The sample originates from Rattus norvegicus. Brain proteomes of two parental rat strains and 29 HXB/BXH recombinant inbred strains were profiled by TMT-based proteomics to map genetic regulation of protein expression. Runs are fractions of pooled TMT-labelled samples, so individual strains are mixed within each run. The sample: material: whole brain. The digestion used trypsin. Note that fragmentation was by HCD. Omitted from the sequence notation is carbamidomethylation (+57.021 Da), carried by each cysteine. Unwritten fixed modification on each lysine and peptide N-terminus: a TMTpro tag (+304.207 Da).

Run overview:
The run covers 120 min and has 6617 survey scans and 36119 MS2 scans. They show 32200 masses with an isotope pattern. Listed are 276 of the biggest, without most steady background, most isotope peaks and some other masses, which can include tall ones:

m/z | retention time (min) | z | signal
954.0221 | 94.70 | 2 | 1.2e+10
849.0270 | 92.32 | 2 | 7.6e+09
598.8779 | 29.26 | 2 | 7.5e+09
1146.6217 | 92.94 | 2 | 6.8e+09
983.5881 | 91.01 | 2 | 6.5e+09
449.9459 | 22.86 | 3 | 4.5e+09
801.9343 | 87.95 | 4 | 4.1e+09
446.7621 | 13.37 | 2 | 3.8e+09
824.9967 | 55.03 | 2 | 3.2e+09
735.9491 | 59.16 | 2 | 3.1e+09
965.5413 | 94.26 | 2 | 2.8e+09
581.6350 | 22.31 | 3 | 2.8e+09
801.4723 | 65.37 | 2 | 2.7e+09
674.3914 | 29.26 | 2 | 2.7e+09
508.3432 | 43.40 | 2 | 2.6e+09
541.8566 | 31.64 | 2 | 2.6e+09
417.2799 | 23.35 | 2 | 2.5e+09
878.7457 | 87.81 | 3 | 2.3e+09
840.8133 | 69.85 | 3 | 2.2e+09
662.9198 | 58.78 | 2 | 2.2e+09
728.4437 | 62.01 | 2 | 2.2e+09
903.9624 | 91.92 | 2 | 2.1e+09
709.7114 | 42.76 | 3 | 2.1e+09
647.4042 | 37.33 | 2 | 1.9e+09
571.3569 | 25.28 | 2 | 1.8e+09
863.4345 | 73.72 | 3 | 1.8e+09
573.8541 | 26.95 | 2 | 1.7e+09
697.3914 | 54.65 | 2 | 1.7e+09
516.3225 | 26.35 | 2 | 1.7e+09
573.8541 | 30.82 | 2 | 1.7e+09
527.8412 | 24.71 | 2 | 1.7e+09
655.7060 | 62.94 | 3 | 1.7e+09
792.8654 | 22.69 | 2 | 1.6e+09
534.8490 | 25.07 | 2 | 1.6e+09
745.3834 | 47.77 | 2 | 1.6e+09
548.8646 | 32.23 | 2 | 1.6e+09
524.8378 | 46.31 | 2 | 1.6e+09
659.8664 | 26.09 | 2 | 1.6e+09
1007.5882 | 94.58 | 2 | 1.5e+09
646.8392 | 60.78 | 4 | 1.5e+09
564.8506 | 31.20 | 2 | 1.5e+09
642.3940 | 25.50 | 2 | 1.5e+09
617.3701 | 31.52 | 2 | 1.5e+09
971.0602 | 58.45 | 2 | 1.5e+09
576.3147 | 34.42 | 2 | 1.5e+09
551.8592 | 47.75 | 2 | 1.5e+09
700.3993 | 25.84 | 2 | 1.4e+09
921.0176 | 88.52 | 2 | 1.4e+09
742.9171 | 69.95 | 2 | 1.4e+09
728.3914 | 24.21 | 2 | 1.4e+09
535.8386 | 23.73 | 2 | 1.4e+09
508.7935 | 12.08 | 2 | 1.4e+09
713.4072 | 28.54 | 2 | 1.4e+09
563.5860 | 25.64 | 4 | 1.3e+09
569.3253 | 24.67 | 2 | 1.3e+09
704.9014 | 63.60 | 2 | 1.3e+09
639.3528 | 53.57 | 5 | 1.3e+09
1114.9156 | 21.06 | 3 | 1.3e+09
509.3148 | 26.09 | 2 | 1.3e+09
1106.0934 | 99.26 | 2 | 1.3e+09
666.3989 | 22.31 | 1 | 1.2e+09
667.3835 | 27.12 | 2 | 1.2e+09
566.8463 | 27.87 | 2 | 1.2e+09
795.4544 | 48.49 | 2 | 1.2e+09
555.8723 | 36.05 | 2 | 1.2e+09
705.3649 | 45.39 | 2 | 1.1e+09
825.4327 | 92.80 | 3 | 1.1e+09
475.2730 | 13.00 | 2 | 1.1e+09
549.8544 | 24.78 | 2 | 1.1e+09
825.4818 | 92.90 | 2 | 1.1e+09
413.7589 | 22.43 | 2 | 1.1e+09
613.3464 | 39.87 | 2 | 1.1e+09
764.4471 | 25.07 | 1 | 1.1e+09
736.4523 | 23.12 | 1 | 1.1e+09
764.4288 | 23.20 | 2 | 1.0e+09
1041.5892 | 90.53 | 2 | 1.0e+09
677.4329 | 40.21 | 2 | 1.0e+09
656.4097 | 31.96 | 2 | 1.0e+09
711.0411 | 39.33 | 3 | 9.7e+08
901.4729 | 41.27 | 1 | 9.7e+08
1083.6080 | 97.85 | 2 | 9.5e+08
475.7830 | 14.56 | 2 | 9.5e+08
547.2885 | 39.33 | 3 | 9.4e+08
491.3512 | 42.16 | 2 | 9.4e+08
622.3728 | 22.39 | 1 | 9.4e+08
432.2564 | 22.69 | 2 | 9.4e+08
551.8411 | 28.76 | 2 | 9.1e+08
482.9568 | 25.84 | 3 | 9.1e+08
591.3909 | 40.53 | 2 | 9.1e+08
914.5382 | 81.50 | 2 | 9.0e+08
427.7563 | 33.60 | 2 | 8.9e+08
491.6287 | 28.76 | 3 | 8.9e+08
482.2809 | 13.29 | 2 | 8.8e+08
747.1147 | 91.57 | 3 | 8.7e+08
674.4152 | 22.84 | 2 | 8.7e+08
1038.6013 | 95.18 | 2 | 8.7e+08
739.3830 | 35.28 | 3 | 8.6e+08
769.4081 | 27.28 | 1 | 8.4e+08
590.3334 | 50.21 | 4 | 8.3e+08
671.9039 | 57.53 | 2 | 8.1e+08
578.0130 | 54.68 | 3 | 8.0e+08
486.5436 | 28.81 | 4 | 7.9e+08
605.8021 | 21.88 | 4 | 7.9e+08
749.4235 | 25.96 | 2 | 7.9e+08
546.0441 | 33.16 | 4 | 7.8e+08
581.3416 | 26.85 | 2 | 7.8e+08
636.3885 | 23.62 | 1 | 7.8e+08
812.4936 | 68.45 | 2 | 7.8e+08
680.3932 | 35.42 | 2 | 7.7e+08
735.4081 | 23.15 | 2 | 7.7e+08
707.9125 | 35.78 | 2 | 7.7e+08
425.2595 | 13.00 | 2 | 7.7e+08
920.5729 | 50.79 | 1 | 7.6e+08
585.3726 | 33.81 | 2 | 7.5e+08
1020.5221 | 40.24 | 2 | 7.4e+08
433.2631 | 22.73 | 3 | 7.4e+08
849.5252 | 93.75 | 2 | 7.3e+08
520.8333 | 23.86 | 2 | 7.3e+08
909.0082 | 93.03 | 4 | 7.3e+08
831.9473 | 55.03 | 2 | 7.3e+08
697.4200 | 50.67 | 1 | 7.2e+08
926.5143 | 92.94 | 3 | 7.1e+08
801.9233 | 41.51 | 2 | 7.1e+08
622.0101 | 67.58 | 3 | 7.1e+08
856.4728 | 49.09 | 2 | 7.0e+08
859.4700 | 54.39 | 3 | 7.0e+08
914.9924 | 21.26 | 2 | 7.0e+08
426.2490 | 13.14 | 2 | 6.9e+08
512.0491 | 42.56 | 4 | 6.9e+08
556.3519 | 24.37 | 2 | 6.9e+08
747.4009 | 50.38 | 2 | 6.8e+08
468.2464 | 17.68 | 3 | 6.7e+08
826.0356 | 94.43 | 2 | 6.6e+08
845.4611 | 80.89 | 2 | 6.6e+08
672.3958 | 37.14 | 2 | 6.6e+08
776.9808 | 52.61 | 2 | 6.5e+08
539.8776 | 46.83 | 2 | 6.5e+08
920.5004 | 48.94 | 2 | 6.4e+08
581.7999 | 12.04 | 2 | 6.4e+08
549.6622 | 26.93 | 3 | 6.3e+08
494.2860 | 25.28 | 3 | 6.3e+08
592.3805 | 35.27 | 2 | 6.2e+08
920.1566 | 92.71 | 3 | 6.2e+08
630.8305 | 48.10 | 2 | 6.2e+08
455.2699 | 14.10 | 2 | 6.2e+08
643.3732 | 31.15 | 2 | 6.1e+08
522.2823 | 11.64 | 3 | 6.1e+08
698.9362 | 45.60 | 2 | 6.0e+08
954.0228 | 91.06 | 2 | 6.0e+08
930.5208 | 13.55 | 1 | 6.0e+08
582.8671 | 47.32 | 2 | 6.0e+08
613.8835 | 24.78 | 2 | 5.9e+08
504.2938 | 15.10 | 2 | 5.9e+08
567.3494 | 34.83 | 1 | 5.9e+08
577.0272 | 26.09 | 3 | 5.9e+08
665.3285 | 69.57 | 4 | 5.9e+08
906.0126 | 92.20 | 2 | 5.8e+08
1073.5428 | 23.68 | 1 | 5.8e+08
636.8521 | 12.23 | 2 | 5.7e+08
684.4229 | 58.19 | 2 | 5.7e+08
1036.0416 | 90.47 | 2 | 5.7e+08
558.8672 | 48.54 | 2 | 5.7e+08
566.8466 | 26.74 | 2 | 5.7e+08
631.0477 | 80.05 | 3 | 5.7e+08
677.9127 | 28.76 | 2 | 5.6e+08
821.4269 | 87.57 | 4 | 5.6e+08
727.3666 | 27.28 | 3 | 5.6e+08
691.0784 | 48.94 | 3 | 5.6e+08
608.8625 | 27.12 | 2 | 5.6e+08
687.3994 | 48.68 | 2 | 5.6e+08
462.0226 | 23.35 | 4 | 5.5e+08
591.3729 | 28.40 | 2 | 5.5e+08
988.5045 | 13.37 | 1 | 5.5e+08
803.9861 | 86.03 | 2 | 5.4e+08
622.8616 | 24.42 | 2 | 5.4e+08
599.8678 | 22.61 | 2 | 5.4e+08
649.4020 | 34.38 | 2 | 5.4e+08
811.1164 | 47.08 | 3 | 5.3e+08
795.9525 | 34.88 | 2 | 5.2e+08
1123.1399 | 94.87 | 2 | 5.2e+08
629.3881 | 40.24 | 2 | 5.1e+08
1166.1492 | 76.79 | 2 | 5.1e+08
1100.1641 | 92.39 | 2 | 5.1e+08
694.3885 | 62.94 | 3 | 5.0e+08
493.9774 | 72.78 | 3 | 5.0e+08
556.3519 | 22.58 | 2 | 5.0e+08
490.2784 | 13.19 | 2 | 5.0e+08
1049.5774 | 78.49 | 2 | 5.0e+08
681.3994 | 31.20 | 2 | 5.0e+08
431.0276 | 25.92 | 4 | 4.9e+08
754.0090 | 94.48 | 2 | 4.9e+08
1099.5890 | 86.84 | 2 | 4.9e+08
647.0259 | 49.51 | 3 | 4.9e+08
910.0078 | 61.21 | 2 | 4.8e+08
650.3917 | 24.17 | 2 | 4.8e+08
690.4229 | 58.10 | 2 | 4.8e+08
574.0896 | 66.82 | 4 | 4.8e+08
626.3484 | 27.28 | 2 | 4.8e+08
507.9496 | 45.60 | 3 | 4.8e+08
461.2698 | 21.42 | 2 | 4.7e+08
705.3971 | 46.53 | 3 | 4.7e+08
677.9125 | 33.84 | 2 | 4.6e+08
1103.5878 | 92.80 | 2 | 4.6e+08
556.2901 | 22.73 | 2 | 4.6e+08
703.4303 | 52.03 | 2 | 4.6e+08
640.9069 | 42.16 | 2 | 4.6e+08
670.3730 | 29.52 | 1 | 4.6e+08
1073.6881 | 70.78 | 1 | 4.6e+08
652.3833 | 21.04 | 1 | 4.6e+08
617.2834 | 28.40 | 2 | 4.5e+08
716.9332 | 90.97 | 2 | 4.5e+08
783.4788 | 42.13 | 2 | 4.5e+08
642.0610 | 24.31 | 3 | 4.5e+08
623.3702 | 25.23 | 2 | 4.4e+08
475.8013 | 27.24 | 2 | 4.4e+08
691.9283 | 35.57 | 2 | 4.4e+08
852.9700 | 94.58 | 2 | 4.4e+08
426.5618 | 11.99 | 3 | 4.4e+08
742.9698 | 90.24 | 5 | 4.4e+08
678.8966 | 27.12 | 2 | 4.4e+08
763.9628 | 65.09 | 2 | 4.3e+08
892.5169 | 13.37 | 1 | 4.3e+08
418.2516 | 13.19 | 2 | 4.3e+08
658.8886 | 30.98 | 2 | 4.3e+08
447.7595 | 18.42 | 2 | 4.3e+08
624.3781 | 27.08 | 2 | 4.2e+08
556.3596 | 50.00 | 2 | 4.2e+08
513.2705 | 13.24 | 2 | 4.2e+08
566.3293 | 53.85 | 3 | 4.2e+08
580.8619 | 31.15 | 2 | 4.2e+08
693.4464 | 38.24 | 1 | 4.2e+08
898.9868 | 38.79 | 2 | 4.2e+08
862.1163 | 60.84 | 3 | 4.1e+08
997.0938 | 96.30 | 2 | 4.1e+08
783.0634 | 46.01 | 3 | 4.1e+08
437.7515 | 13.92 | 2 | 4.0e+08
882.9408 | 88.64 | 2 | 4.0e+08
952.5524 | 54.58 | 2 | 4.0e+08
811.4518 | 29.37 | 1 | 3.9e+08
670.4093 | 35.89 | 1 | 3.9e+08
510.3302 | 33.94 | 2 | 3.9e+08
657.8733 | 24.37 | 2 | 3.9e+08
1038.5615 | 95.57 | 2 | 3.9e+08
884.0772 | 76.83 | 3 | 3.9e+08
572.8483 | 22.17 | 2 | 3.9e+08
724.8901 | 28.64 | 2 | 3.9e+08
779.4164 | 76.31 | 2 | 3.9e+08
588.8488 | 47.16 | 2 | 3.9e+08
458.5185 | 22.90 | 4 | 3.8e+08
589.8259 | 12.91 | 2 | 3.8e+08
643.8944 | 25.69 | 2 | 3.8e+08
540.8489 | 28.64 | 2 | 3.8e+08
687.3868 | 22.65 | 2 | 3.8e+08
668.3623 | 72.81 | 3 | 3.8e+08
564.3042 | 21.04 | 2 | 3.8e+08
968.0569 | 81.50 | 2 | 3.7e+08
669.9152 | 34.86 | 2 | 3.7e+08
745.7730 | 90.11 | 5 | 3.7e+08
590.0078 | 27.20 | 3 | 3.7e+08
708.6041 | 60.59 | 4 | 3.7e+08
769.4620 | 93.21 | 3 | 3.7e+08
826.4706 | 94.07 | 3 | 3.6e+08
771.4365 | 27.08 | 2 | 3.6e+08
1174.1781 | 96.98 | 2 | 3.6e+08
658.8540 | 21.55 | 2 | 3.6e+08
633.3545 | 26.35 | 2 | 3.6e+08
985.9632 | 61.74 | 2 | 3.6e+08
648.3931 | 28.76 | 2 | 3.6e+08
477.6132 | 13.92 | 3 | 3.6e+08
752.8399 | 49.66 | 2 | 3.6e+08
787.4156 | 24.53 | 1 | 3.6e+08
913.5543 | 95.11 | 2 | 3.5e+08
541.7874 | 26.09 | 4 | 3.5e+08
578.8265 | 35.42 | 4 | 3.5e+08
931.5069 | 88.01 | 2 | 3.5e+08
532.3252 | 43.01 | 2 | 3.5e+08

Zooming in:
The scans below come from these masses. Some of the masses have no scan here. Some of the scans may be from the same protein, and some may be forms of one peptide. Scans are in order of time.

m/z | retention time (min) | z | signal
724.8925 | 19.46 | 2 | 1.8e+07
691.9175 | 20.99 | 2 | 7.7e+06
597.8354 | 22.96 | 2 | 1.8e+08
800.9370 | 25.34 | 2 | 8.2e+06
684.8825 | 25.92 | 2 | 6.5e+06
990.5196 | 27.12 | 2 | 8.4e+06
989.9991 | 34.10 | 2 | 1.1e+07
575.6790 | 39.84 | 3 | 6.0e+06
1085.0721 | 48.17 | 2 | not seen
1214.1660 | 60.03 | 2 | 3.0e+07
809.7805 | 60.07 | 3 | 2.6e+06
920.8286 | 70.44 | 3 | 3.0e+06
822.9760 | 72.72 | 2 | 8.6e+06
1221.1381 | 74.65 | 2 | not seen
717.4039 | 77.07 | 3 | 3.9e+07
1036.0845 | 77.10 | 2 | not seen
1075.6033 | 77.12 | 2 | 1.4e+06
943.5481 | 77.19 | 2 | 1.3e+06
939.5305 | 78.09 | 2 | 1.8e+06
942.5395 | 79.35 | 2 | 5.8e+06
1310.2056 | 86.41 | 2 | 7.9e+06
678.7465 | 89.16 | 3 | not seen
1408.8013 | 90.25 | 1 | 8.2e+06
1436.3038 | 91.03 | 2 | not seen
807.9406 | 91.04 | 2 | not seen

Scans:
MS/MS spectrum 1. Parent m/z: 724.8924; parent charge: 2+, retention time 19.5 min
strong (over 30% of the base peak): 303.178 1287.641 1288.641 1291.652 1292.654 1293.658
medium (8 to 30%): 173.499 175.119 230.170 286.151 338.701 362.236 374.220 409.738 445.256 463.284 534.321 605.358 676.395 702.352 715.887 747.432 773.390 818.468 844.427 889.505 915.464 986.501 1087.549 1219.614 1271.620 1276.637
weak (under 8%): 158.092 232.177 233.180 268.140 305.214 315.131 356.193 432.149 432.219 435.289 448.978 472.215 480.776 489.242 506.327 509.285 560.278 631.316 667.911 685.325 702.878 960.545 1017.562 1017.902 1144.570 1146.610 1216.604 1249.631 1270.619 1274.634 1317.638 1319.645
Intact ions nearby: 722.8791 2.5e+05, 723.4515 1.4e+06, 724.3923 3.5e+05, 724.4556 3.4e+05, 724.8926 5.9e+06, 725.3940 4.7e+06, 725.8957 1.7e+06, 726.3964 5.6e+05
Best match: GTAAAAAAAGEGAR (0.99)
Source protein: NIPA magnesium transporter 1 (Nipa1, A0ABK0LT49)
Fragment assignments: y1-NH3 = 158.092, y1 = 175.119, y3-NH3 = 286.151, y3 = 303.178, cleaved tag = 305.214, AGEG internal = 315.131, b1 = 362.236, y4 = 432.219, a2 = 435.289, b2 = 463.284, y5-NH3 = 472.215, y5 = 489.242, a3 = 506.327, b3 = 534.321, y6 = 560.278, b4 = 605.358, y7 = 631.316, b5 = 676.395, y8-NH3 = 685.325, y8 = 702.352, precursor-H2O^2 = 715.887, b6 = 747.432, y9 = 773.390, b7 = 818.468, y10 = 844.427, b8 = 889.505, y11 = 915.464, b9 = 960.545, y12 = 986.501, b10 = 1017.562, y13 = 1087.549, b11 = 1146.610

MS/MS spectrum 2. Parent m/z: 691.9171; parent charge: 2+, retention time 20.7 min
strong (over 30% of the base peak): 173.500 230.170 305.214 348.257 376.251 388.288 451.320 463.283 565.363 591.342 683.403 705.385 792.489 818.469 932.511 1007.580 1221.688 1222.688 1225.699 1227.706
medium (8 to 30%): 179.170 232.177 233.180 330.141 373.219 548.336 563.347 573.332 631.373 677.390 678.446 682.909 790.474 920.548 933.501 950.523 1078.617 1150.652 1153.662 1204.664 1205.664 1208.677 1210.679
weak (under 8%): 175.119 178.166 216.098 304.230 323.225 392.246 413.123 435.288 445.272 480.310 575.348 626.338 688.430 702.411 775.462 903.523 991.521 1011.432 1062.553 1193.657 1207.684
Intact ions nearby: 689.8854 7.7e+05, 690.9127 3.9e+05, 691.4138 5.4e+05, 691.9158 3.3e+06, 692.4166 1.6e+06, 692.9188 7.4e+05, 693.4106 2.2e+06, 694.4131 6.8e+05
Best match: ASQNINK (0.99)
Source protein: Ig-like domain-containing protein (A0ABK0L674)
Fragment assignments: SQ internal = 216.098, cleaved tag = 305.214, SQN internal = 330.141, a1 = 348.257, b1 = 376.251, a2 = 435.288, b2-H2O = 445.272, y1 = 451.320, b2 = 463.283, y2-NH3 = 548.336, a3 = 563.347, y2 = 565.363, b3-H2O = 573.332, b3 = 591.342, a4 = 677.390, y3 = 678.446, precursor-H2O^2 = 682.909, precursor-NH3^2 = 683.403, b4 = 705.385, y4-NH3 = 775.462, a5 = 790.474, y4 = 792.489, b5 = 818.469, y5-NH3 = 903.523, y5 = 920.548, b6 = 932.511, y6 = 1007.580

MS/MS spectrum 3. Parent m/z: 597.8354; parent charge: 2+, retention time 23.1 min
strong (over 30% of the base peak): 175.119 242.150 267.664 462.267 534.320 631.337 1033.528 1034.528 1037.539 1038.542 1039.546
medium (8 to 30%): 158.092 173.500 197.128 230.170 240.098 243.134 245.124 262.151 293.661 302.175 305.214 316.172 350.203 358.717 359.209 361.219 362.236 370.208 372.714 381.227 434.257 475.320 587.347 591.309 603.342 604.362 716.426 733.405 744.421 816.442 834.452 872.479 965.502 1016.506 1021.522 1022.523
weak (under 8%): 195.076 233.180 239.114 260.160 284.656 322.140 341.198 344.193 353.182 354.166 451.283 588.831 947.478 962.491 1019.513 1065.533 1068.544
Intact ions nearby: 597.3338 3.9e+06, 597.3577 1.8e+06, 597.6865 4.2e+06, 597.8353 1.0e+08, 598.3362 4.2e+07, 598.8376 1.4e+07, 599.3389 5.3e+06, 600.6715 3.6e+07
Best match: GLEETVSR (0.99)
Source protein: Kinesin heavy chain isoform 5C (Kif5c, P56536)
Fragment assignments: y1-NH3 = 158.092, y1 = 175.119, y2-NH3 = 245.124, y2 = 262.151, cleaved tag = 305.214, y3-NH3 = 344.193, y3 = 361.219, b1 = 362.236, y4 = 462.267, b2 = 475.320, precursor-H2O^2 = 588.831, y5 = 591.309, b3 = 604.362, b4 = 733.405, b5-H2O = 816.442, b5 = 834.452

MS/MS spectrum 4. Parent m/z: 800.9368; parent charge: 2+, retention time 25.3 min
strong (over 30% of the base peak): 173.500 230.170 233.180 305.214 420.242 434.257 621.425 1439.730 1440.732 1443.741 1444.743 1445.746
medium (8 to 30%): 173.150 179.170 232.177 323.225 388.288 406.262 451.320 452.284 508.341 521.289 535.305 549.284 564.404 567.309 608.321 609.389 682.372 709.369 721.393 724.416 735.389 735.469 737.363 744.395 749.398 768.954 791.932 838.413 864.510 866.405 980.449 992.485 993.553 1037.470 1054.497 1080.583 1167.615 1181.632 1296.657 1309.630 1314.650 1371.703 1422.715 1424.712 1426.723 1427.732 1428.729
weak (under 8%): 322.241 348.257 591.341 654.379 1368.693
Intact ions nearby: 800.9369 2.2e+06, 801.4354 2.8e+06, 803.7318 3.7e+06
Best match: ESSEENGKL (0.99)
Source protein: Inactive phospholipase C-like protein 1 (Plcl1, Q62688)
Fragment assignments: cleaved tag = 305.214, a1 = 406.262, b1 = 434.257, b2 = 521.289, y2 = 564.404, b3 = 608.321, y3 = 621.425, a4 = 709.369, b8^2 = 735.389, y4 = 735.469, b4 = 737.363, precursor-H2O^2 = 791.932, a5 = 838.413, y5 = 864.510, b5 = 866.405, b6 = 980.449, y6 = 993.553, b7 = 1037.470, y7 = 1080.583, y8 = 1167.615

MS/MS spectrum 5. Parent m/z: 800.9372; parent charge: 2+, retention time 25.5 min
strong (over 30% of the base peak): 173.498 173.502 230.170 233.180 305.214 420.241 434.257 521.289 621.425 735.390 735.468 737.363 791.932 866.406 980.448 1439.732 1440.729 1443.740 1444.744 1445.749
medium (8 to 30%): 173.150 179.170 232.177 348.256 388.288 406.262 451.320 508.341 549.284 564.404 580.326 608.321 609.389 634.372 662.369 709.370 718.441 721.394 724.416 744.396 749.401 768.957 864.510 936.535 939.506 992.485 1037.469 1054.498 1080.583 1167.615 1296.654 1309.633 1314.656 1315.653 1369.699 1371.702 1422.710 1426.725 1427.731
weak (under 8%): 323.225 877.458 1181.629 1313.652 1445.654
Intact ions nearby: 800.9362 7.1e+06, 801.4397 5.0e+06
The same precursor as scan 4 and at about the same time. The peaks in common include scan 4's b7, b8^2, y2, y3, y4, y5, y7 and y8.
Best match: ESSEENGKL (0.99)
Source protein: Inactive phospholipase C-like protein 1 (Plcl1, Q62688)
Fragment assignments: cleaved tag = 305.214, a1 = 406.262, b1 = 434.257, b2 = 521.289, y2 = 564.404, a3 = 580.326, b3 = 608.321, y3 = 621.425, a4 = 709.370, y4-NH3 = 718.441, b8^2 = 735.390, y4 = 735.468, b4 = 737.363, precursor-H2O^2 = 791.932, y5 = 864.510, b5 = 866.406, b6 = 980.448, b7 = 1037.469, y7 = 1080.583, y8 = 1167.615

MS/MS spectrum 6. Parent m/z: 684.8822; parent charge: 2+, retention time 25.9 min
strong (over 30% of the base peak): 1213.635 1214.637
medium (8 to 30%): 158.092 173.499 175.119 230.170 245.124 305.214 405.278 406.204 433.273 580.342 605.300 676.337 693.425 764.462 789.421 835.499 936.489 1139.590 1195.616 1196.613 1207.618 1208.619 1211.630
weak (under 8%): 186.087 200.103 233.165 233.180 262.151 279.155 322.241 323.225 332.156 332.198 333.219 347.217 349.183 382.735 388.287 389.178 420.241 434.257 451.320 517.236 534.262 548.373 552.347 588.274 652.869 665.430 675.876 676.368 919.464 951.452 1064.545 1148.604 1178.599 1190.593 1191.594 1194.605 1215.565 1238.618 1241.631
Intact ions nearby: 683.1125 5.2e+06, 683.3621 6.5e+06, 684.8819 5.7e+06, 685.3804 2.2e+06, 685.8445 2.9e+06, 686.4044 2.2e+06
Best match: QFIAAQGSSR (0.99)
Source protein: Bifunctional glutamate/proline--tRNA ligase (Eprs1, A0A8I6GJ92)
Fragment assignments: y1-NH3 = 158.092, y1 = 175.119, y2-NH3 = 245.124, y2 = 262.151, cleaved tag = 305.214, y3-NH3 = 332.156, FIA internal = 332.198, y3 = 349.183, y4-NH3 = 389.178, a1 = 405.278, y4 = 406.204, b1 = 433.273, y5-NH3 = 517.236, y5 = 534.262, a2 = 552.347, b2 = 580.342, y6-NH3 = 588.274, y6 = 605.300, a3 = 665.430, precursor-H2O^2 = 675.876, y7 = 676.337, precursor-NH3^2 = 676.368, b3 = 693.425, b4 = 764.462, y8 = 789.421, b5 = 835.499, y9-NH3 = 919.464, y9 = 936.489

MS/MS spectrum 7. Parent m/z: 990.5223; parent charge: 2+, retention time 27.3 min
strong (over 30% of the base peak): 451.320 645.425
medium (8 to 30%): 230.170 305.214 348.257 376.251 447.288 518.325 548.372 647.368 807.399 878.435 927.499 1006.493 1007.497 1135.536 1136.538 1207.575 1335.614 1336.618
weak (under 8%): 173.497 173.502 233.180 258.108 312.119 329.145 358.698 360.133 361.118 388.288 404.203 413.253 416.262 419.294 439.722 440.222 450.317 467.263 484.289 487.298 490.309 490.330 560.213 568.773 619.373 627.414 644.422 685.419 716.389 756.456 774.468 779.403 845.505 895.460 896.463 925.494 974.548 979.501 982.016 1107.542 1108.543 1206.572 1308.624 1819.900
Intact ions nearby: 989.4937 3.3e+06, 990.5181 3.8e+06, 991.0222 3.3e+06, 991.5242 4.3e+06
Best match: AAAECAQEAEPPK (0.99)
Source protein: Protein unc-13 homolog A (Unc13a, Q62768)
Fragment assignments: QE internal = 258.108, cleaved tag = 305.214, AQE internal = 329.145, a1 = 348.257, CAQ internal = 360.133, AEC internal = 361.118, b1 = 376.251, a2 = 419.294, b2 = 447.288, y1 = 451.320, a3 = 490.330, b3 = 518.325, y2 = 548.372, a4 = 619.373, y3-H2O = 627.414, y3 = 645.425, b4 = 647.368, y4-H2O = 756.456, y4 = 774.468, a5 = 779.403, b5 = 807.399, y5 = 845.505, b6 = 878.435, y6 = 974.548, precursor-NH3^2 = 982.016, b7 = 1006.493, b7 isotope = 1007.497, a8 = 1107.542, a8 isotope = 1108.543, b8 = 1135.536, b8 isotope = 1136.538, b9 = 1206.572, b10 = 1335.614

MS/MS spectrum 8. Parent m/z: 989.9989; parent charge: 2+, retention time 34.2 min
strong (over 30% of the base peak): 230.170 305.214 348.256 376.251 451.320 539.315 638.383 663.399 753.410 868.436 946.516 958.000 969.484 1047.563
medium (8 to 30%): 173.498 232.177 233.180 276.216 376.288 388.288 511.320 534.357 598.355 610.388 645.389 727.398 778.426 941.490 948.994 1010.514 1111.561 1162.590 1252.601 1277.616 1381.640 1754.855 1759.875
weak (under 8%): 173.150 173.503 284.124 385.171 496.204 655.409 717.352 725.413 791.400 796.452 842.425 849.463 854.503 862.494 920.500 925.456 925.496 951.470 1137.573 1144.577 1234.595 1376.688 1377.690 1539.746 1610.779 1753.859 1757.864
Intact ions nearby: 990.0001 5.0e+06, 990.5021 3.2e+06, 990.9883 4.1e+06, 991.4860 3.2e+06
Best match: AYVDDTPADEM[Oxidation]K (0.99)
Source protein: Bifunctional glutamate/proline--tRNA ligase (Eprs1, A0A8I6GJ92)
Fragment assignments: PAD internal = 284.124, cleaved tag = 305.214, a1 = 348.256, b1 = 376.251, DTPA internal = 385.171, y1 = 451.320, a2 = 511.320, y2-CH4SO = 534.357, b2 = 539.315, y2 = 598.355, a3 = 610.388, b3 = 638.383, y3-CH4SO = 663.399, a4 = 725.413, y3 = 727.398, b4 = 753.410, y4-CH4SO = 778.426, y4 = 842.425, y5-CH4SO = 849.463, b5 = 868.436, a6 = 941.490, y6-CH4SO = 946.516, b6-H2O = 951.470, precursor-CH4SO^2 = 958.000, b6 = 969.484, y6 = 1010.514, y7-CH4SO = 1047.563, y7 = 1111.561, b8 = 1137.573, y8-CH4SO = 1162.590, b9-H2O = 1234.595, b9 = 1252.601, y9-CH4SO = 1277.616, y10-CH4SO = 1376.688, y10-CH4SO isotope = 1377.690, b10 = 1381.640, y11-CH4SO = 1539.746

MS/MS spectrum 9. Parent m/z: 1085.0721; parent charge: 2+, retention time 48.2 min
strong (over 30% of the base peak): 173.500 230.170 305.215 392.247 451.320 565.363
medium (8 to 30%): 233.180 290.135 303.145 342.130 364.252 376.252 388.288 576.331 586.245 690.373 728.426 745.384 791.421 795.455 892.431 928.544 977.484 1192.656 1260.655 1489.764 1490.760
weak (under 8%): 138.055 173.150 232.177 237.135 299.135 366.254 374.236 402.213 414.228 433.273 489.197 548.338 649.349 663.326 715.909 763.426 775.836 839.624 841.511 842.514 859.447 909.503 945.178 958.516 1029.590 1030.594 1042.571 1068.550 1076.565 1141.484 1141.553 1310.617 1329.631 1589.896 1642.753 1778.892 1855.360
Best match: SPSNTGEYTSLYNK (0.99)
Source protein: Bifunctional glutamate/proline--tRNA ligase (Eprs1, A0A8I6GJ92)
Fragment assignments: PSN internal = 299.135, cleaved tag = 305.215, a1 = 364.252, b1 = 392.247, y1 = 451.320, a3 = 548.338, y2 = 565.363, b3 = 576.331, PSNTGE internal = 586.245, b4 = 690.373, y3 = 728.426, a5 = 763.426, b5 = 791.421, y4 = 841.511, y4 isotope = 842.514, y5 = 928.544, b7 = 977.484, y6 = 1029.590, y6 isotope = 1030.594, precursor-NH3^2 = 1076.565, y7 = 1192.656, b10-H2O = 1310.617

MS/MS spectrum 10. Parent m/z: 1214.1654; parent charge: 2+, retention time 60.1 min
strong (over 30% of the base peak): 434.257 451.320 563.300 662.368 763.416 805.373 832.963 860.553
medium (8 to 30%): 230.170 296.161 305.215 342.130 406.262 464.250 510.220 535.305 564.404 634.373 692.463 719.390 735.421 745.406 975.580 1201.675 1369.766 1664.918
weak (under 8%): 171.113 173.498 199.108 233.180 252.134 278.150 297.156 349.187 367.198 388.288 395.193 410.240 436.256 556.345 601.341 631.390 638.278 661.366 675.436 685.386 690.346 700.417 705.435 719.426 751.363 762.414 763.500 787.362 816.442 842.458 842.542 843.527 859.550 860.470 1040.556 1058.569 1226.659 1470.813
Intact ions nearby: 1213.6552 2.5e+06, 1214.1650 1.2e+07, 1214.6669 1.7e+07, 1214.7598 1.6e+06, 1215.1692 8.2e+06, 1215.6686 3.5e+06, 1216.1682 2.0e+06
Best match: EEVTPPTPAPEDPAQLK (0.99)
Source protein: Protein LYRIC (Mtdh, Q9Z1W6)
Fragment assignments: TP-CO internal = 171.113, TP internal = 199.108, TPP-H2O internal = 278.150, TPP internal = 296.161, PAQ internal = 297.156, cleaved tag = 305.215, PED internal = 342.130, PTPA internal = 367.198, PAPE internal = 395.193, a1 = 406.262, PAQL internal = 410.240, b1 = 434.257, y1 = 451.320, PPTPA internal = 464.250, PAPED internal = 510.220, a2 = 535.305, b2 = 563.300, y2 = 564.404, y8^2 = 601.341, a3 = 634.373, PEDPAQ internal = 638.278, b3 = 662.368, y3-NH3 = 675.436, y10^2 = 685.386, y3 = 692.463, a4 = 735.421, b4-H2O = 745.406, b4 = 763.416, y4 = 763.500, y13^2 = 832.963, b5-H2O = 842.458, y5-NH3 = 843.527, b5 = 860.470, y5 = 860.553, y6 = 975.580, b7-H2O = 1040.556, b7 = 1058.569, y8 = 1201.675, b9 = 1226.659, y10 = 1369.766, y11 = 1470.813, y13 = 1664.918

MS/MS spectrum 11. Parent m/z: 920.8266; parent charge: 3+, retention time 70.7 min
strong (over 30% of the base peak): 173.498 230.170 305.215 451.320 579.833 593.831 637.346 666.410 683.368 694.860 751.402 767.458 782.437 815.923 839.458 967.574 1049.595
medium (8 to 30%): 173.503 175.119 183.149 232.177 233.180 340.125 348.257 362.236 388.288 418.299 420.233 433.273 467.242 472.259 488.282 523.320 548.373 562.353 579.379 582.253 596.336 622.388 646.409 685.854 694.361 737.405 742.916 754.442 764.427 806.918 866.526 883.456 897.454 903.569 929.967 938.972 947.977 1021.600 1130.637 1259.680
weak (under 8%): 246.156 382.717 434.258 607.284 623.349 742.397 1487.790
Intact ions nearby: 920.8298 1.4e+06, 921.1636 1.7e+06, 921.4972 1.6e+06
Best match: GAYSVGPLHSDLEYTVTSQK (0.99)
Source protein: Nodal modulator 1 (Nomo1, D3ZSA9)
Fragment assignments: cleaved tag = 305.215, HSD internal = 340.125, b1 = 362.236, b2 = 433.273, y1 = 451.320, y2-NH3 = 562.353, y2 = 579.379, b9^2 = 593.831, b3 = 596.336, b10^2 = 637.346, y3 = 666.410, b4 = 683.368, b11-H2O^2 = 685.854, b11^2 = 694.860, b12-H2O^2 = 742.397, b12^2 = 751.402, a5 = 754.442, b5-H2O = 764.427, y4 = 767.458, b5 = 782.437, b13-H2O^2 = 806.918, b13^2 = 815.923, b6 = 839.458, y5 = 866.526, b14^2 = 897.454, b15-H2O^2 = 938.972, b15^2 = 947.977, y6 = 967.574, a8 = 1021.600, b8 = 1049.595, y7 = 1130.637, y8 = 1259.680, y10 = 1487.790

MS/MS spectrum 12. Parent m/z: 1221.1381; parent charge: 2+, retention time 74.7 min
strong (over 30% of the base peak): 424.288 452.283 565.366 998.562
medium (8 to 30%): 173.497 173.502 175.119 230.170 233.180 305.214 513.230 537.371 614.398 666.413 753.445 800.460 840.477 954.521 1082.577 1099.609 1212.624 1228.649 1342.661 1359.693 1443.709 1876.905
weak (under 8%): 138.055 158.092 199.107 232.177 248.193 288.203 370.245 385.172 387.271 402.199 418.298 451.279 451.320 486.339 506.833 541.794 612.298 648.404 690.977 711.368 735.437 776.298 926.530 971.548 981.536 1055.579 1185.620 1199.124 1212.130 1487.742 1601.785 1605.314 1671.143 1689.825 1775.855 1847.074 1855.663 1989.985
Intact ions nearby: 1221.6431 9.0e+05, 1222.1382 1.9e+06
Best match: FITSSNQMETPTGEQVVLR (0.99)
Source protein: FAD-dependent oxidoreductase domain-containing protein 1 (Foxred1, A6JYJ8)
Fragment assignments: y1-NH3 = 158.092, y1 = 175.119, TP internal = 199.107, y2 = 288.203, cleaved tag = 305.214, y3-NH3 = 370.245, PTGE internal = 385.172, y3 = 387.271, a1 = 424.288, b1 = 452.283, y4 = 486.339, PTGEQ internal = 513.230, a2 = 537.371, y10-NH3^2 = 541.794, b2 = 565.366, PTGEQV internal = 612.298, y5 = 614.398, b3-H2O = 648.404, b3 = 666.413, b4-H2O = 735.437, b4 = 753.445, y7 = 800.460, b5 = 840.477, a6 = 926.530, b6 = 954.521, y9-NH3 = 981.536, y9 = 998.562, b7 = 1082.577, y10 = 1099.609, precursor-H2O^2 = 1212.130, precursor-NH3^2 = 1212.624, y11 = 1228.649, b9 = 1342.661, y12 = 1359.693, b10 = 1443.709, y13 = 1487.742, y14 = 1601.785, y16 = 1775.855, y17 = 1876.905, y18 = 1989.985

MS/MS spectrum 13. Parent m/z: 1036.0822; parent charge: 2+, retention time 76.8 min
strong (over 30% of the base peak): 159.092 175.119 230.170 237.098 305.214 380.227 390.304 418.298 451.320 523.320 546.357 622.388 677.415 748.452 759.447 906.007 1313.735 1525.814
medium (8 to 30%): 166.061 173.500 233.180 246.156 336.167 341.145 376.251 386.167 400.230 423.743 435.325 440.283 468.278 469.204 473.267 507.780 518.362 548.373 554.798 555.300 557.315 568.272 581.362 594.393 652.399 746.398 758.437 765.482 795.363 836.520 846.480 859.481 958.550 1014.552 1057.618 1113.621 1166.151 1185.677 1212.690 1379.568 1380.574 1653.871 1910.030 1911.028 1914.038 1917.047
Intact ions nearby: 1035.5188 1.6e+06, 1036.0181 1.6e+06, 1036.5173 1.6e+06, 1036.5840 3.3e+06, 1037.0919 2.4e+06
Best match: LQPDQQVVINCAIIR (0.99)
Source protein: Vasodilator-stimulated phosphoprotein (Vasp, F7EWC1)
Fragment assignments: y1 = 175.119, cleaved tag = 305.214, QPD internal = 341.145, a1 = 390.304, b1 = 418.298, QPDQ internal = 469.204, a2 = 518.362, b2 = 546.357, PDQQV internal = 568.272, y6 = 746.398, b4 = 758.437, y7 = 859.481, y8 = 958.550, b6 = 1014.552, y9 = 1057.618, b7 = 1113.621, y10 = 1185.677, b8 = 1212.690, y11 = 1313.735, y13 = 1525.814, y14 = 1653.871

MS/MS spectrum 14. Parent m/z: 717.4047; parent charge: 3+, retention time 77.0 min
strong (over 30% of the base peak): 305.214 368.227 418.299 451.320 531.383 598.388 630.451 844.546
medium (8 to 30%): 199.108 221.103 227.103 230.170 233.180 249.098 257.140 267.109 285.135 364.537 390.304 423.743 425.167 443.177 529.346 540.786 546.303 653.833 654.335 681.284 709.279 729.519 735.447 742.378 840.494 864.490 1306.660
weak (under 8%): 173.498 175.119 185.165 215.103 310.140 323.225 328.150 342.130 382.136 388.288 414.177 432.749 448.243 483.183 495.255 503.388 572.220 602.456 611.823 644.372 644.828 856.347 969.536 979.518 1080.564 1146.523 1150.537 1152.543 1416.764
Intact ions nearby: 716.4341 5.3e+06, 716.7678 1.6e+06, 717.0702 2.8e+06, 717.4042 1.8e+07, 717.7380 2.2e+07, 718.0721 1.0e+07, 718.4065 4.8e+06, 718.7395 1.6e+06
Best match: LLVVDPETDEHFK (0.99)
Source protein: Na(+)/H(+) exchange regulatory cofactor NHE-RF2 (Nherf2, Q920G2)
Fragment assignments: PE-CO internal = 199.108, VD internal = 215.103, PE internal = 227.103, EH-H2O internal = 249.098, HF-CO internal = 257.140, EH internal = 267.109, HF internal = 285.135, cleaved tag = 305.214, PET-H2O internal = 310.140, PET internal = 328.150, DPE internal = 342.130, y3^2 = 368.227, DEH internal = 382.136, a1 = 390.304, EHF internal = 414.177, b1 = 418.299, y4-H2O^2 = 423.743, y4^2 = 432.749, DPET internal = 443.177, y1 = 451.320, TDEH internal = 483.183, a2 = 503.388, b2 = 531.383, y6^2 = 540.786, PETDE internal = 572.220, y2 = 598.388, a3 = 602.456, b3 = 630.451, y8-H2O^2 = 644.828, y8^2 = 653.833, y8^2 isotope = 654.335, PETDEH internal = 709.279, b4 = 729.519, y3 = 735.447, b5 = 844.546, y4 = 864.490, y5 = 979.518, y6 = 1080.564, y8 = 1306.660

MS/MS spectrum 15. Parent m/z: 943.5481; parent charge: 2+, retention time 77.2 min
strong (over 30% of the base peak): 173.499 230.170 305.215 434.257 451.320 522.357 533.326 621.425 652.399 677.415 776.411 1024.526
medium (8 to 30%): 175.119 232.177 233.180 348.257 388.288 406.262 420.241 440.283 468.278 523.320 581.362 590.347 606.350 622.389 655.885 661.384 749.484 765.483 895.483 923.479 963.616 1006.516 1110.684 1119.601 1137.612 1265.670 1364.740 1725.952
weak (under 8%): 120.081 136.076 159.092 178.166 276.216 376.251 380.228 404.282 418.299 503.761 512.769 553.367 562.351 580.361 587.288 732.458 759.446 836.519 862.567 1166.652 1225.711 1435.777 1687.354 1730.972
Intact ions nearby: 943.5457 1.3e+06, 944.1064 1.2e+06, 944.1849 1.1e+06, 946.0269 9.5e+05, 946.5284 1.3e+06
Best match: EVGADFTIQVAK (0.99)
Source protein: Sorbitol dehydrogenase (Sord, P27867)
Fragment assignments: Imm-F = 120.081, cleaved tag = 305.215, a1 = 406.262, b1 = 434.257, y1 = 451.320, y2 = 522.357, b2 = 533.326, a3 = 562.351, b3 = 590.347, y3 = 621.425, b4 = 661.384, y4-NH3 = 732.458, y4 = 749.484, b5 = 776.411, y5 = 862.567, a6 = 895.483, b6 = 923.479, y6 = 963.616, b7-H2O = 1006.516, b7 = 1024.526, y7 = 1110.684, b8-H2O = 1119.601, b8 = 1137.612, y8 = 1225.711, b9 = 1265.670, b10 = 1364.740, b11 = 1435.777

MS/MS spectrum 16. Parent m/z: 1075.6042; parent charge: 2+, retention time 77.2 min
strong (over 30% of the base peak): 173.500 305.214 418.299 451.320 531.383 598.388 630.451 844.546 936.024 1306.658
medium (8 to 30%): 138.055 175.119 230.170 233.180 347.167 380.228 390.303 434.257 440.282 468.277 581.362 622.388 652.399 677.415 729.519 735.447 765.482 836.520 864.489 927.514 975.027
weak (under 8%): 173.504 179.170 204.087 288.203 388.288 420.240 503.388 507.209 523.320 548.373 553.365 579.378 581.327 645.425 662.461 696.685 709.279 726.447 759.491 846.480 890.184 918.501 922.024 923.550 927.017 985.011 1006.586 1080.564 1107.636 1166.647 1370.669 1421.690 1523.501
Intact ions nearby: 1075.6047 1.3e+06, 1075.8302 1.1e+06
Same neutral mass as scan 14, in a different charge state and at about the same time. The peaks in common include that scan's b4, b5, y1, y2, y3, y4, y6 and y8.
Best match: LLVVDPETDEHFK (0.99)
Source protein: Na(+)/H(+) exchange regulatory cofactor NHE-RF2 (Nherf2, Q920G2)
Fragment assignments: cleaved tag = 305.214, a1 = 390.303, b1 = 418.299, y1 = 451.320, a2 = 503.388, b2 = 531.383, y2-NH3 = 581.362, y2 = 598.388, b3 = 630.451, PETDEH internal = 709.279, b4 = 729.519, y3 = 735.447, b5 = 844.546, y4-H2O = 846.480, y4 = 864.489, y6 = 1080.564, y8 = 1306.658, y9 = 1421.690

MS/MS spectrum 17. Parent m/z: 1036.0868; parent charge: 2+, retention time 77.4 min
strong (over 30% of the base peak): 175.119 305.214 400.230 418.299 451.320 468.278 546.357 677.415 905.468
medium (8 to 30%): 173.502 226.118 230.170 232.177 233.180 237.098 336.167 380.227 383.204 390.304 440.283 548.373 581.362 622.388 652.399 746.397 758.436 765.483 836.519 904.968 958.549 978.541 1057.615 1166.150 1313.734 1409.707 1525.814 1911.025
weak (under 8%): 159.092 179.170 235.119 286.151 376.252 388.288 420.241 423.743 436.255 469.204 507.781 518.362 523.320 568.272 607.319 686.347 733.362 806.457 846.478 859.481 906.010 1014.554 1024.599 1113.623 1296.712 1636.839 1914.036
The same precursor as scan 13. The peaks in common include that scan's b7, y1, y6, y7, y8, y9, y11 and y13.
Best match: LQPDQQVVINCAIIR (0.99)
Source protein: Vasodilator-stimulated phosphoprotein (Vasp, F7EWC1)
Fragment assignments: y1 = 175.119, cleaved tag = 305.214, a1 = 390.304, b1 = 418.299, QVVI internal = 440.283, QPDQ internal = 469.204, a2 = 518.362, b2 = 546.357, PDQQV internal = 568.272, y6 = 746.397, b4 = 758.436, y7 = 859.481, y8 = 958.549, b6 = 1014.554, y9 = 1057.615, b7 = 1113.623, y11-NH3 = 1296.712, y11 = 1313.734, y13 = 1525.814, y14-NH3 = 1636.839

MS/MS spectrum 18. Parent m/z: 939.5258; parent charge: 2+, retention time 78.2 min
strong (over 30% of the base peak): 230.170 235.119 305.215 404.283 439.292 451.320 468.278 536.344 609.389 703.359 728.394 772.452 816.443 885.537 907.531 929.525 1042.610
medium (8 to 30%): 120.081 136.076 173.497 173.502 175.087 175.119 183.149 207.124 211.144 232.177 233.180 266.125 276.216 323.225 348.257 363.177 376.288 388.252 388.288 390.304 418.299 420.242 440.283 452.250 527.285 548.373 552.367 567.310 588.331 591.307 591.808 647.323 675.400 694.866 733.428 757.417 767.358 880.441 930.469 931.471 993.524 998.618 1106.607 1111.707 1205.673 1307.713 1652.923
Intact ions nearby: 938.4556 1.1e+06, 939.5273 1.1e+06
Best match: M[Oxidation]AEDLILYGTK (0.99)
Source protein: Argininosuccinate lyase (Asl, P20673)
Fragment assignments: Imm-Y = 136.076, cleaved tag = 305.215, y1 = 451.320, b1 = 452.250, y2 = 552.367, b3-CH4SO = 588.331, y3 = 609.389, b4-CH4SO = 703.359, b4 = 767.358, y4 = 772.452, b5-CH4SO = 816.443, b5 = 880.441, y5 = 885.537, precursor-CH4SO^2 = 907.531, b6-CH4SO = 929.525, b6 = 993.524, y6 = 998.618, b7-CH4SO = 1042.610, b7 = 1106.607, y7 = 1111.707, b8-CH4SO = 1205.673

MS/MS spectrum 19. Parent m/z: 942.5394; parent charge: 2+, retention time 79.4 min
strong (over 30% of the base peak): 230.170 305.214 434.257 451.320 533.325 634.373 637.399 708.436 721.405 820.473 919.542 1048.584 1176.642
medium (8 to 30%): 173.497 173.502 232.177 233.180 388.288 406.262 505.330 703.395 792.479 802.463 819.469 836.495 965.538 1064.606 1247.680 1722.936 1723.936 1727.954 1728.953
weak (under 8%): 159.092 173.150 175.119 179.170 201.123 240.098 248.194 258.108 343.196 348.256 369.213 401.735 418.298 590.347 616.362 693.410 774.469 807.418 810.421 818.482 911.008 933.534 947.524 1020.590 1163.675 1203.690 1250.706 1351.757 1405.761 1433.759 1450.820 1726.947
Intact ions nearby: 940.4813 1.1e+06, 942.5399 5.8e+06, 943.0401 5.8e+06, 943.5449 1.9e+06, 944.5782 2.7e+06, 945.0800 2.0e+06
Best match: EVTSVVEQAWK (0.99)
Source protein: Sacsin (Sacs, D4A1D3)
Fragment assignments: Imm-W = 159.092, VT internal = 201.123, EQ-H2O internal = 240.098, EQ internal = 258.108, cleaved tag = 305.214, a1 = 406.262, b1 = 434.257, y1 = 451.320, a2 = 505.330, b2 = 533.325, b3-H2O = 616.362, b3 = 634.373, y2 = 637.399, a4 = 693.410, b4-H2O = 703.395, y3 = 708.436, b4 = 721.405, a5 = 792.479, b5-H2O = 802.463, y4-H2O = 818.482, y4-NH3 = 819.469, b5 = 820.473, y4 = 836.495, b6 = 919.542, precursor-H2O^2 = 933.534, y5-H2O = 947.524, y5 = 965.538, a7 = 1020.590, b7 = 1048.584, y6 = 1064.606, y7 = 1163.675, b8 = 1176.642, b9 = 1247.680, y8 = 1250.706, y9 = 1351.757, a10 = 1405.761, b10 = 1433.759, y10 = 1450.820

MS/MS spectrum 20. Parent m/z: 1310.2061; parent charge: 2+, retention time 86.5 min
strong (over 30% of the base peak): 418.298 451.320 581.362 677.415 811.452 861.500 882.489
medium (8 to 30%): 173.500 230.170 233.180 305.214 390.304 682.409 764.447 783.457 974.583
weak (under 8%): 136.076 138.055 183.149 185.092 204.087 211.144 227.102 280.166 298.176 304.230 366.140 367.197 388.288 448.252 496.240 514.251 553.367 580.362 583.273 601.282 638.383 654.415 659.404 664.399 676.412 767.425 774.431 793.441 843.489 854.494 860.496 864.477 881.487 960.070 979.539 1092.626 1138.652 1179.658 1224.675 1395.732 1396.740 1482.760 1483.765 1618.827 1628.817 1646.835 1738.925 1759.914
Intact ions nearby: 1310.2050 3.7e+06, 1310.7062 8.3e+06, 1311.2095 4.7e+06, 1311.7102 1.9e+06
Best match: LYTEAPLSSESYLPSPEK (0.99)
Source protein: Inactive phospholipase C-like protein 1 (Plcl1, Q62688)
Fragment assignments: Imm-Y = 136.076, PL-CO internal = 183.149, PS internal = 185.092, PL internal = 211.144, PE internal = 227.102, PLS-H2O internal = 280.166, PLS internal = 298.176, cleaved tag = 305.214, a1 = 390.304, b1 = 418.298, y1 = 451.320, PLSSE internal = 514.251, a2 = 553.367, y2 = 580.362, b2 = 581.362, PLSSES internal = 601.282, a3 = 654.415, y3-H2O = 659.404, b3-H2O = 664.399, y3 = 677.415, b3 = 682.409, y4 = 764.447, a4 = 783.457, b4-H2O = 793.441, b4 = 811.452, y5-H2O = 843.489, a5 = 854.494, y5 = 861.500, b5-H2O = 864.477, b5 = 882.489, y6 = 974.583, b6 = 979.539, b7 = 1092.626, b8 = 1179.658, y8 = 1224.675, b10 = 1395.732, b10 isotope = 1396.740, b11 = 1482.760, b11 isotope = 1483.765

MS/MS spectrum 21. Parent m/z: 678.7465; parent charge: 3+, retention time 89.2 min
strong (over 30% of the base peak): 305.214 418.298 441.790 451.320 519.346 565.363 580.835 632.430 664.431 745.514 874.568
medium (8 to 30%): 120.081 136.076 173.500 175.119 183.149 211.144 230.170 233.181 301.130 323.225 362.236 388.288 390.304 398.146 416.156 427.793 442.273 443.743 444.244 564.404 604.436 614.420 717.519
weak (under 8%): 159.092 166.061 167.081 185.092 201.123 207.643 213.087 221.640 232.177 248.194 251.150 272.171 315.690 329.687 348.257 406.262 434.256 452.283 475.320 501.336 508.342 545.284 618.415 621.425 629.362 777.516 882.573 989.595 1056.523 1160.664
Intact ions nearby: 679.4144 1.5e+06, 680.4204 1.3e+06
Best match: LTLLHYDPIVNK (0.99)
Source protein: Large ribosomal subunit protein bL33m (Mrpl33, A6HA41)
Fragment assignments: Imm-Y = 136.076, PI-CO internal = 183.149, DP-CO internal = 185.092, PI internal = 211.144, DP internal = 213.087, LH internal = 251.150, HY internal = 301.130, cleaved tag = 305.214, a1 = 390.304, HYD internal = 416.156, b1 = 418.298, b5^2 = 441.790, y1 = 451.320, b2-H2O = 501.336, b2 = 519.346, y2 = 565.363, b7^2 = 580.835, a3 = 604.436, b3-H2O = 614.420, b8^2 = 629.362, b3 = 632.430, y3 = 664.431, a4 = 717.519, b4 = 745.514, y4 = 777.516, y5 = 874.568, b5 = 882.573, y6 = 989.595, b7 = 1160.664

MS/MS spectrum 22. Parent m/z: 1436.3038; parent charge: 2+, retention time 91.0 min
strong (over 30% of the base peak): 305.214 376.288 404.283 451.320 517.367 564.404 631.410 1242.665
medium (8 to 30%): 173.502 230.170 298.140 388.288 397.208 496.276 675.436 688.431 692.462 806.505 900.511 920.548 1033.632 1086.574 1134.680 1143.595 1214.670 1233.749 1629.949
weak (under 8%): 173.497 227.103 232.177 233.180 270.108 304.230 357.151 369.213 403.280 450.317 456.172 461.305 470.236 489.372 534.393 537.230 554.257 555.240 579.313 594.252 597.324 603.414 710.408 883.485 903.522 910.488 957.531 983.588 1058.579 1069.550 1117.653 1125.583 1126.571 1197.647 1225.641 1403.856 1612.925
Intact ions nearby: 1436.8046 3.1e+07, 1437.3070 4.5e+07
Best match: VLNGPDGEGVPEAVVTLNNQIK (0.99)
Source protein: Nodal modulator 1 (Nomo1, D3ZSA9)
Fragment assignments: PE internal = 227.103, GPD internal = 270.108, PEA internal = 298.140, cleaved tag = 305.214, NNQ internal = 357.151, a1 = 376.288, VPEA internal = 397.208, b1 = 404.283, y1 = 451.320, PDGEG internal = 456.172, LNNQ internal = 470.236, a2 = 489.372, PEAVV internal = 496.276, b2 = 517.367, PDGEGV internal = 555.240, y2 = 564.404, PEAVVT internal = 597.324, a3 = 603.414, b3 = 631.410, y3-NH3 = 675.436, b4 = 688.431, y3 = 692.462, y4 = 806.505, b6-NH3 = 883.485, b6 = 900.511, y5-NH3 = 903.522, y5 = 920.548, b7 = 957.531, y6 = 1033.632, a8 = 1058.579, b8-NH3 = 1069.550, b8 = 1086.574, y7-NH3 = 1117.653, b9-H2O = 1125.583, b9-NH3 = 1126.571, y7 = 1134.680, b9 = 1143.595, a10 = 1214.670, b10-NH3 = 1225.641, y8 = 1233.749, b10 = 1242.665, y10 = 1403.856, y12-NH3 = 1612.925, y12 = 1629.949

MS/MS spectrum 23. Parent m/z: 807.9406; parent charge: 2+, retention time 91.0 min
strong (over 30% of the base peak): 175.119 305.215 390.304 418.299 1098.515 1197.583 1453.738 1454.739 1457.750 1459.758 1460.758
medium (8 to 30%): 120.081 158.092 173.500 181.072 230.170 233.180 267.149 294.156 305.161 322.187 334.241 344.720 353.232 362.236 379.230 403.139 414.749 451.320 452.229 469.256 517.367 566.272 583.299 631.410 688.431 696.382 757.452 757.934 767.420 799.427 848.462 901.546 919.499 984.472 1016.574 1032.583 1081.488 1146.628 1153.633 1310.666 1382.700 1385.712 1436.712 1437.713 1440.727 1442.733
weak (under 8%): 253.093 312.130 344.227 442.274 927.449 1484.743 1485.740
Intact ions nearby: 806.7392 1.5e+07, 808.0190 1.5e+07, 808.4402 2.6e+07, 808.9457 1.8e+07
Best match: LVNGCALNFFR (0.99)
Source protein: NADH dehydrogenase [ubiquinone] 1 alpha subcomplex subunit 8 (Ndufa8, F7EXQ7)
Fragment assignments: Imm-F = 120.081, y1-NH3 = 158.092, y1 = 175.119, y2-NH3 = 305.161, cleaved tag = 305.215, y2 = 322.187, a1 = 390.304, NGCA internal = 403.139, b1 = 418.299, y3-NH3 = 452.229, y3 = 469.256, b2 = 517.367, y4-NH3 = 566.272, y4 = 583.299, b3 = 631.410, b4 = 688.431, y5 = 696.382, y6 = 767.420, precursor-NH3^2 = 799.427, b5 = 848.462, b6 = 919.499, y7 = 927.449, y8 = 984.472, b7 = 1032.583, y9-NH3 = 1081.488, y9 = 1098.515, b8 = 1146.628, y10 = 1197.583

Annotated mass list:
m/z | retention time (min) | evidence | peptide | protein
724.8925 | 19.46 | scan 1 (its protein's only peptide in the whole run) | GTAAAAAAAGEGAR | Nipa1 (rests on one peptide)
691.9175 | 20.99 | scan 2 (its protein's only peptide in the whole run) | ASQNINK | Ig-like domain-containing protein (A0ABK0L674) (rests on one peptide)
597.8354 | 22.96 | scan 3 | GLEETVSR | Kif5c
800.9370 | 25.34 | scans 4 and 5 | ESSEENGKL | Plcl1
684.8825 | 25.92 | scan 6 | QFIAAQGSSR | Eprs1
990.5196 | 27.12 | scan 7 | AAAECAQEAEPPK | Unc13a
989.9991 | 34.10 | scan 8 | AYVDDTPADEM[Oxidation]K | Eprs1
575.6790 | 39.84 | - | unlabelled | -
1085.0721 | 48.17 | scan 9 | SPSNTGEYTSLYNK | Eprs1
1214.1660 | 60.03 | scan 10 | EEVTPPTPAPEDPAQLK | Mtdh
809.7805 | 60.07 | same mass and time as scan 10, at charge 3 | EEVTPPTPAPEDPAQLK | Mtdh
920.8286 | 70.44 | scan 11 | GAYSVGPLHSDLEYTVTSQK | Nomo1
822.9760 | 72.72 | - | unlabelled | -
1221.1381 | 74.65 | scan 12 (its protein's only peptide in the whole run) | FITSSNQMETPTGEQVVLR | Foxred1 (rests on one peptide)
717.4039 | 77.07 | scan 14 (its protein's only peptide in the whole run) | LLVVDPETDEHFK | Nherf2 (rests on one peptide)
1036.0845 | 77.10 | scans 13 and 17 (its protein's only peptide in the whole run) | LQPDQQVVINCAIIR | Vasp (rests on one peptide)
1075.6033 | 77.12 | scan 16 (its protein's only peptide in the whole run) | LLVVDPETDEHFK | Nherf2 (rests on one peptide)
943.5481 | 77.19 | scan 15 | EVGADFTIQVAK | Sord
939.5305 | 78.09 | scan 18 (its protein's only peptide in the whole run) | M[Oxidation]AEDLILYGTK | Asl (rests on one peptide)
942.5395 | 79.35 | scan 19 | EVTSVVEQAWK | Sacs
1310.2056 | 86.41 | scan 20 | LYTEAPLSSESYLPSPEK | Plcl1
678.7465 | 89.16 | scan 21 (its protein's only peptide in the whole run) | LTLLHYDPIVNK | Mrpl33 (rests on one peptide)
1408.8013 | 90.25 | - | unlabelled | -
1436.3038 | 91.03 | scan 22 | VLNGPDGEGVPEAVVTLNNQIK | Nomo1
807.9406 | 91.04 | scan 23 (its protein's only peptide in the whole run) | LVNGCALNFFR | Ndufa8 (rests on one peptide)

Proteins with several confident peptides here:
- Scans 4, 5 and 20: 2 peptides of Inactive phospholipase C-like protein 1 (Plcl1, Q62688). These scans cover residues 516-533 and 1088-1096 of its 1096 residues.
- Scans 6, 8 and 9: 3 peptides of Bifunctional glutamate/proline--tRNA ligase (Eprs1, A0A8I6GJ92). These scans cover residues 289-300, 473-482 and 823-836 of its 1519 residues.
- Scans 11 and 22: 2 peptides of Nodal modulator 1 (Nomo1, D3ZSA9). These scans cover residues 327-348 and 828-847 of its 1230 residues.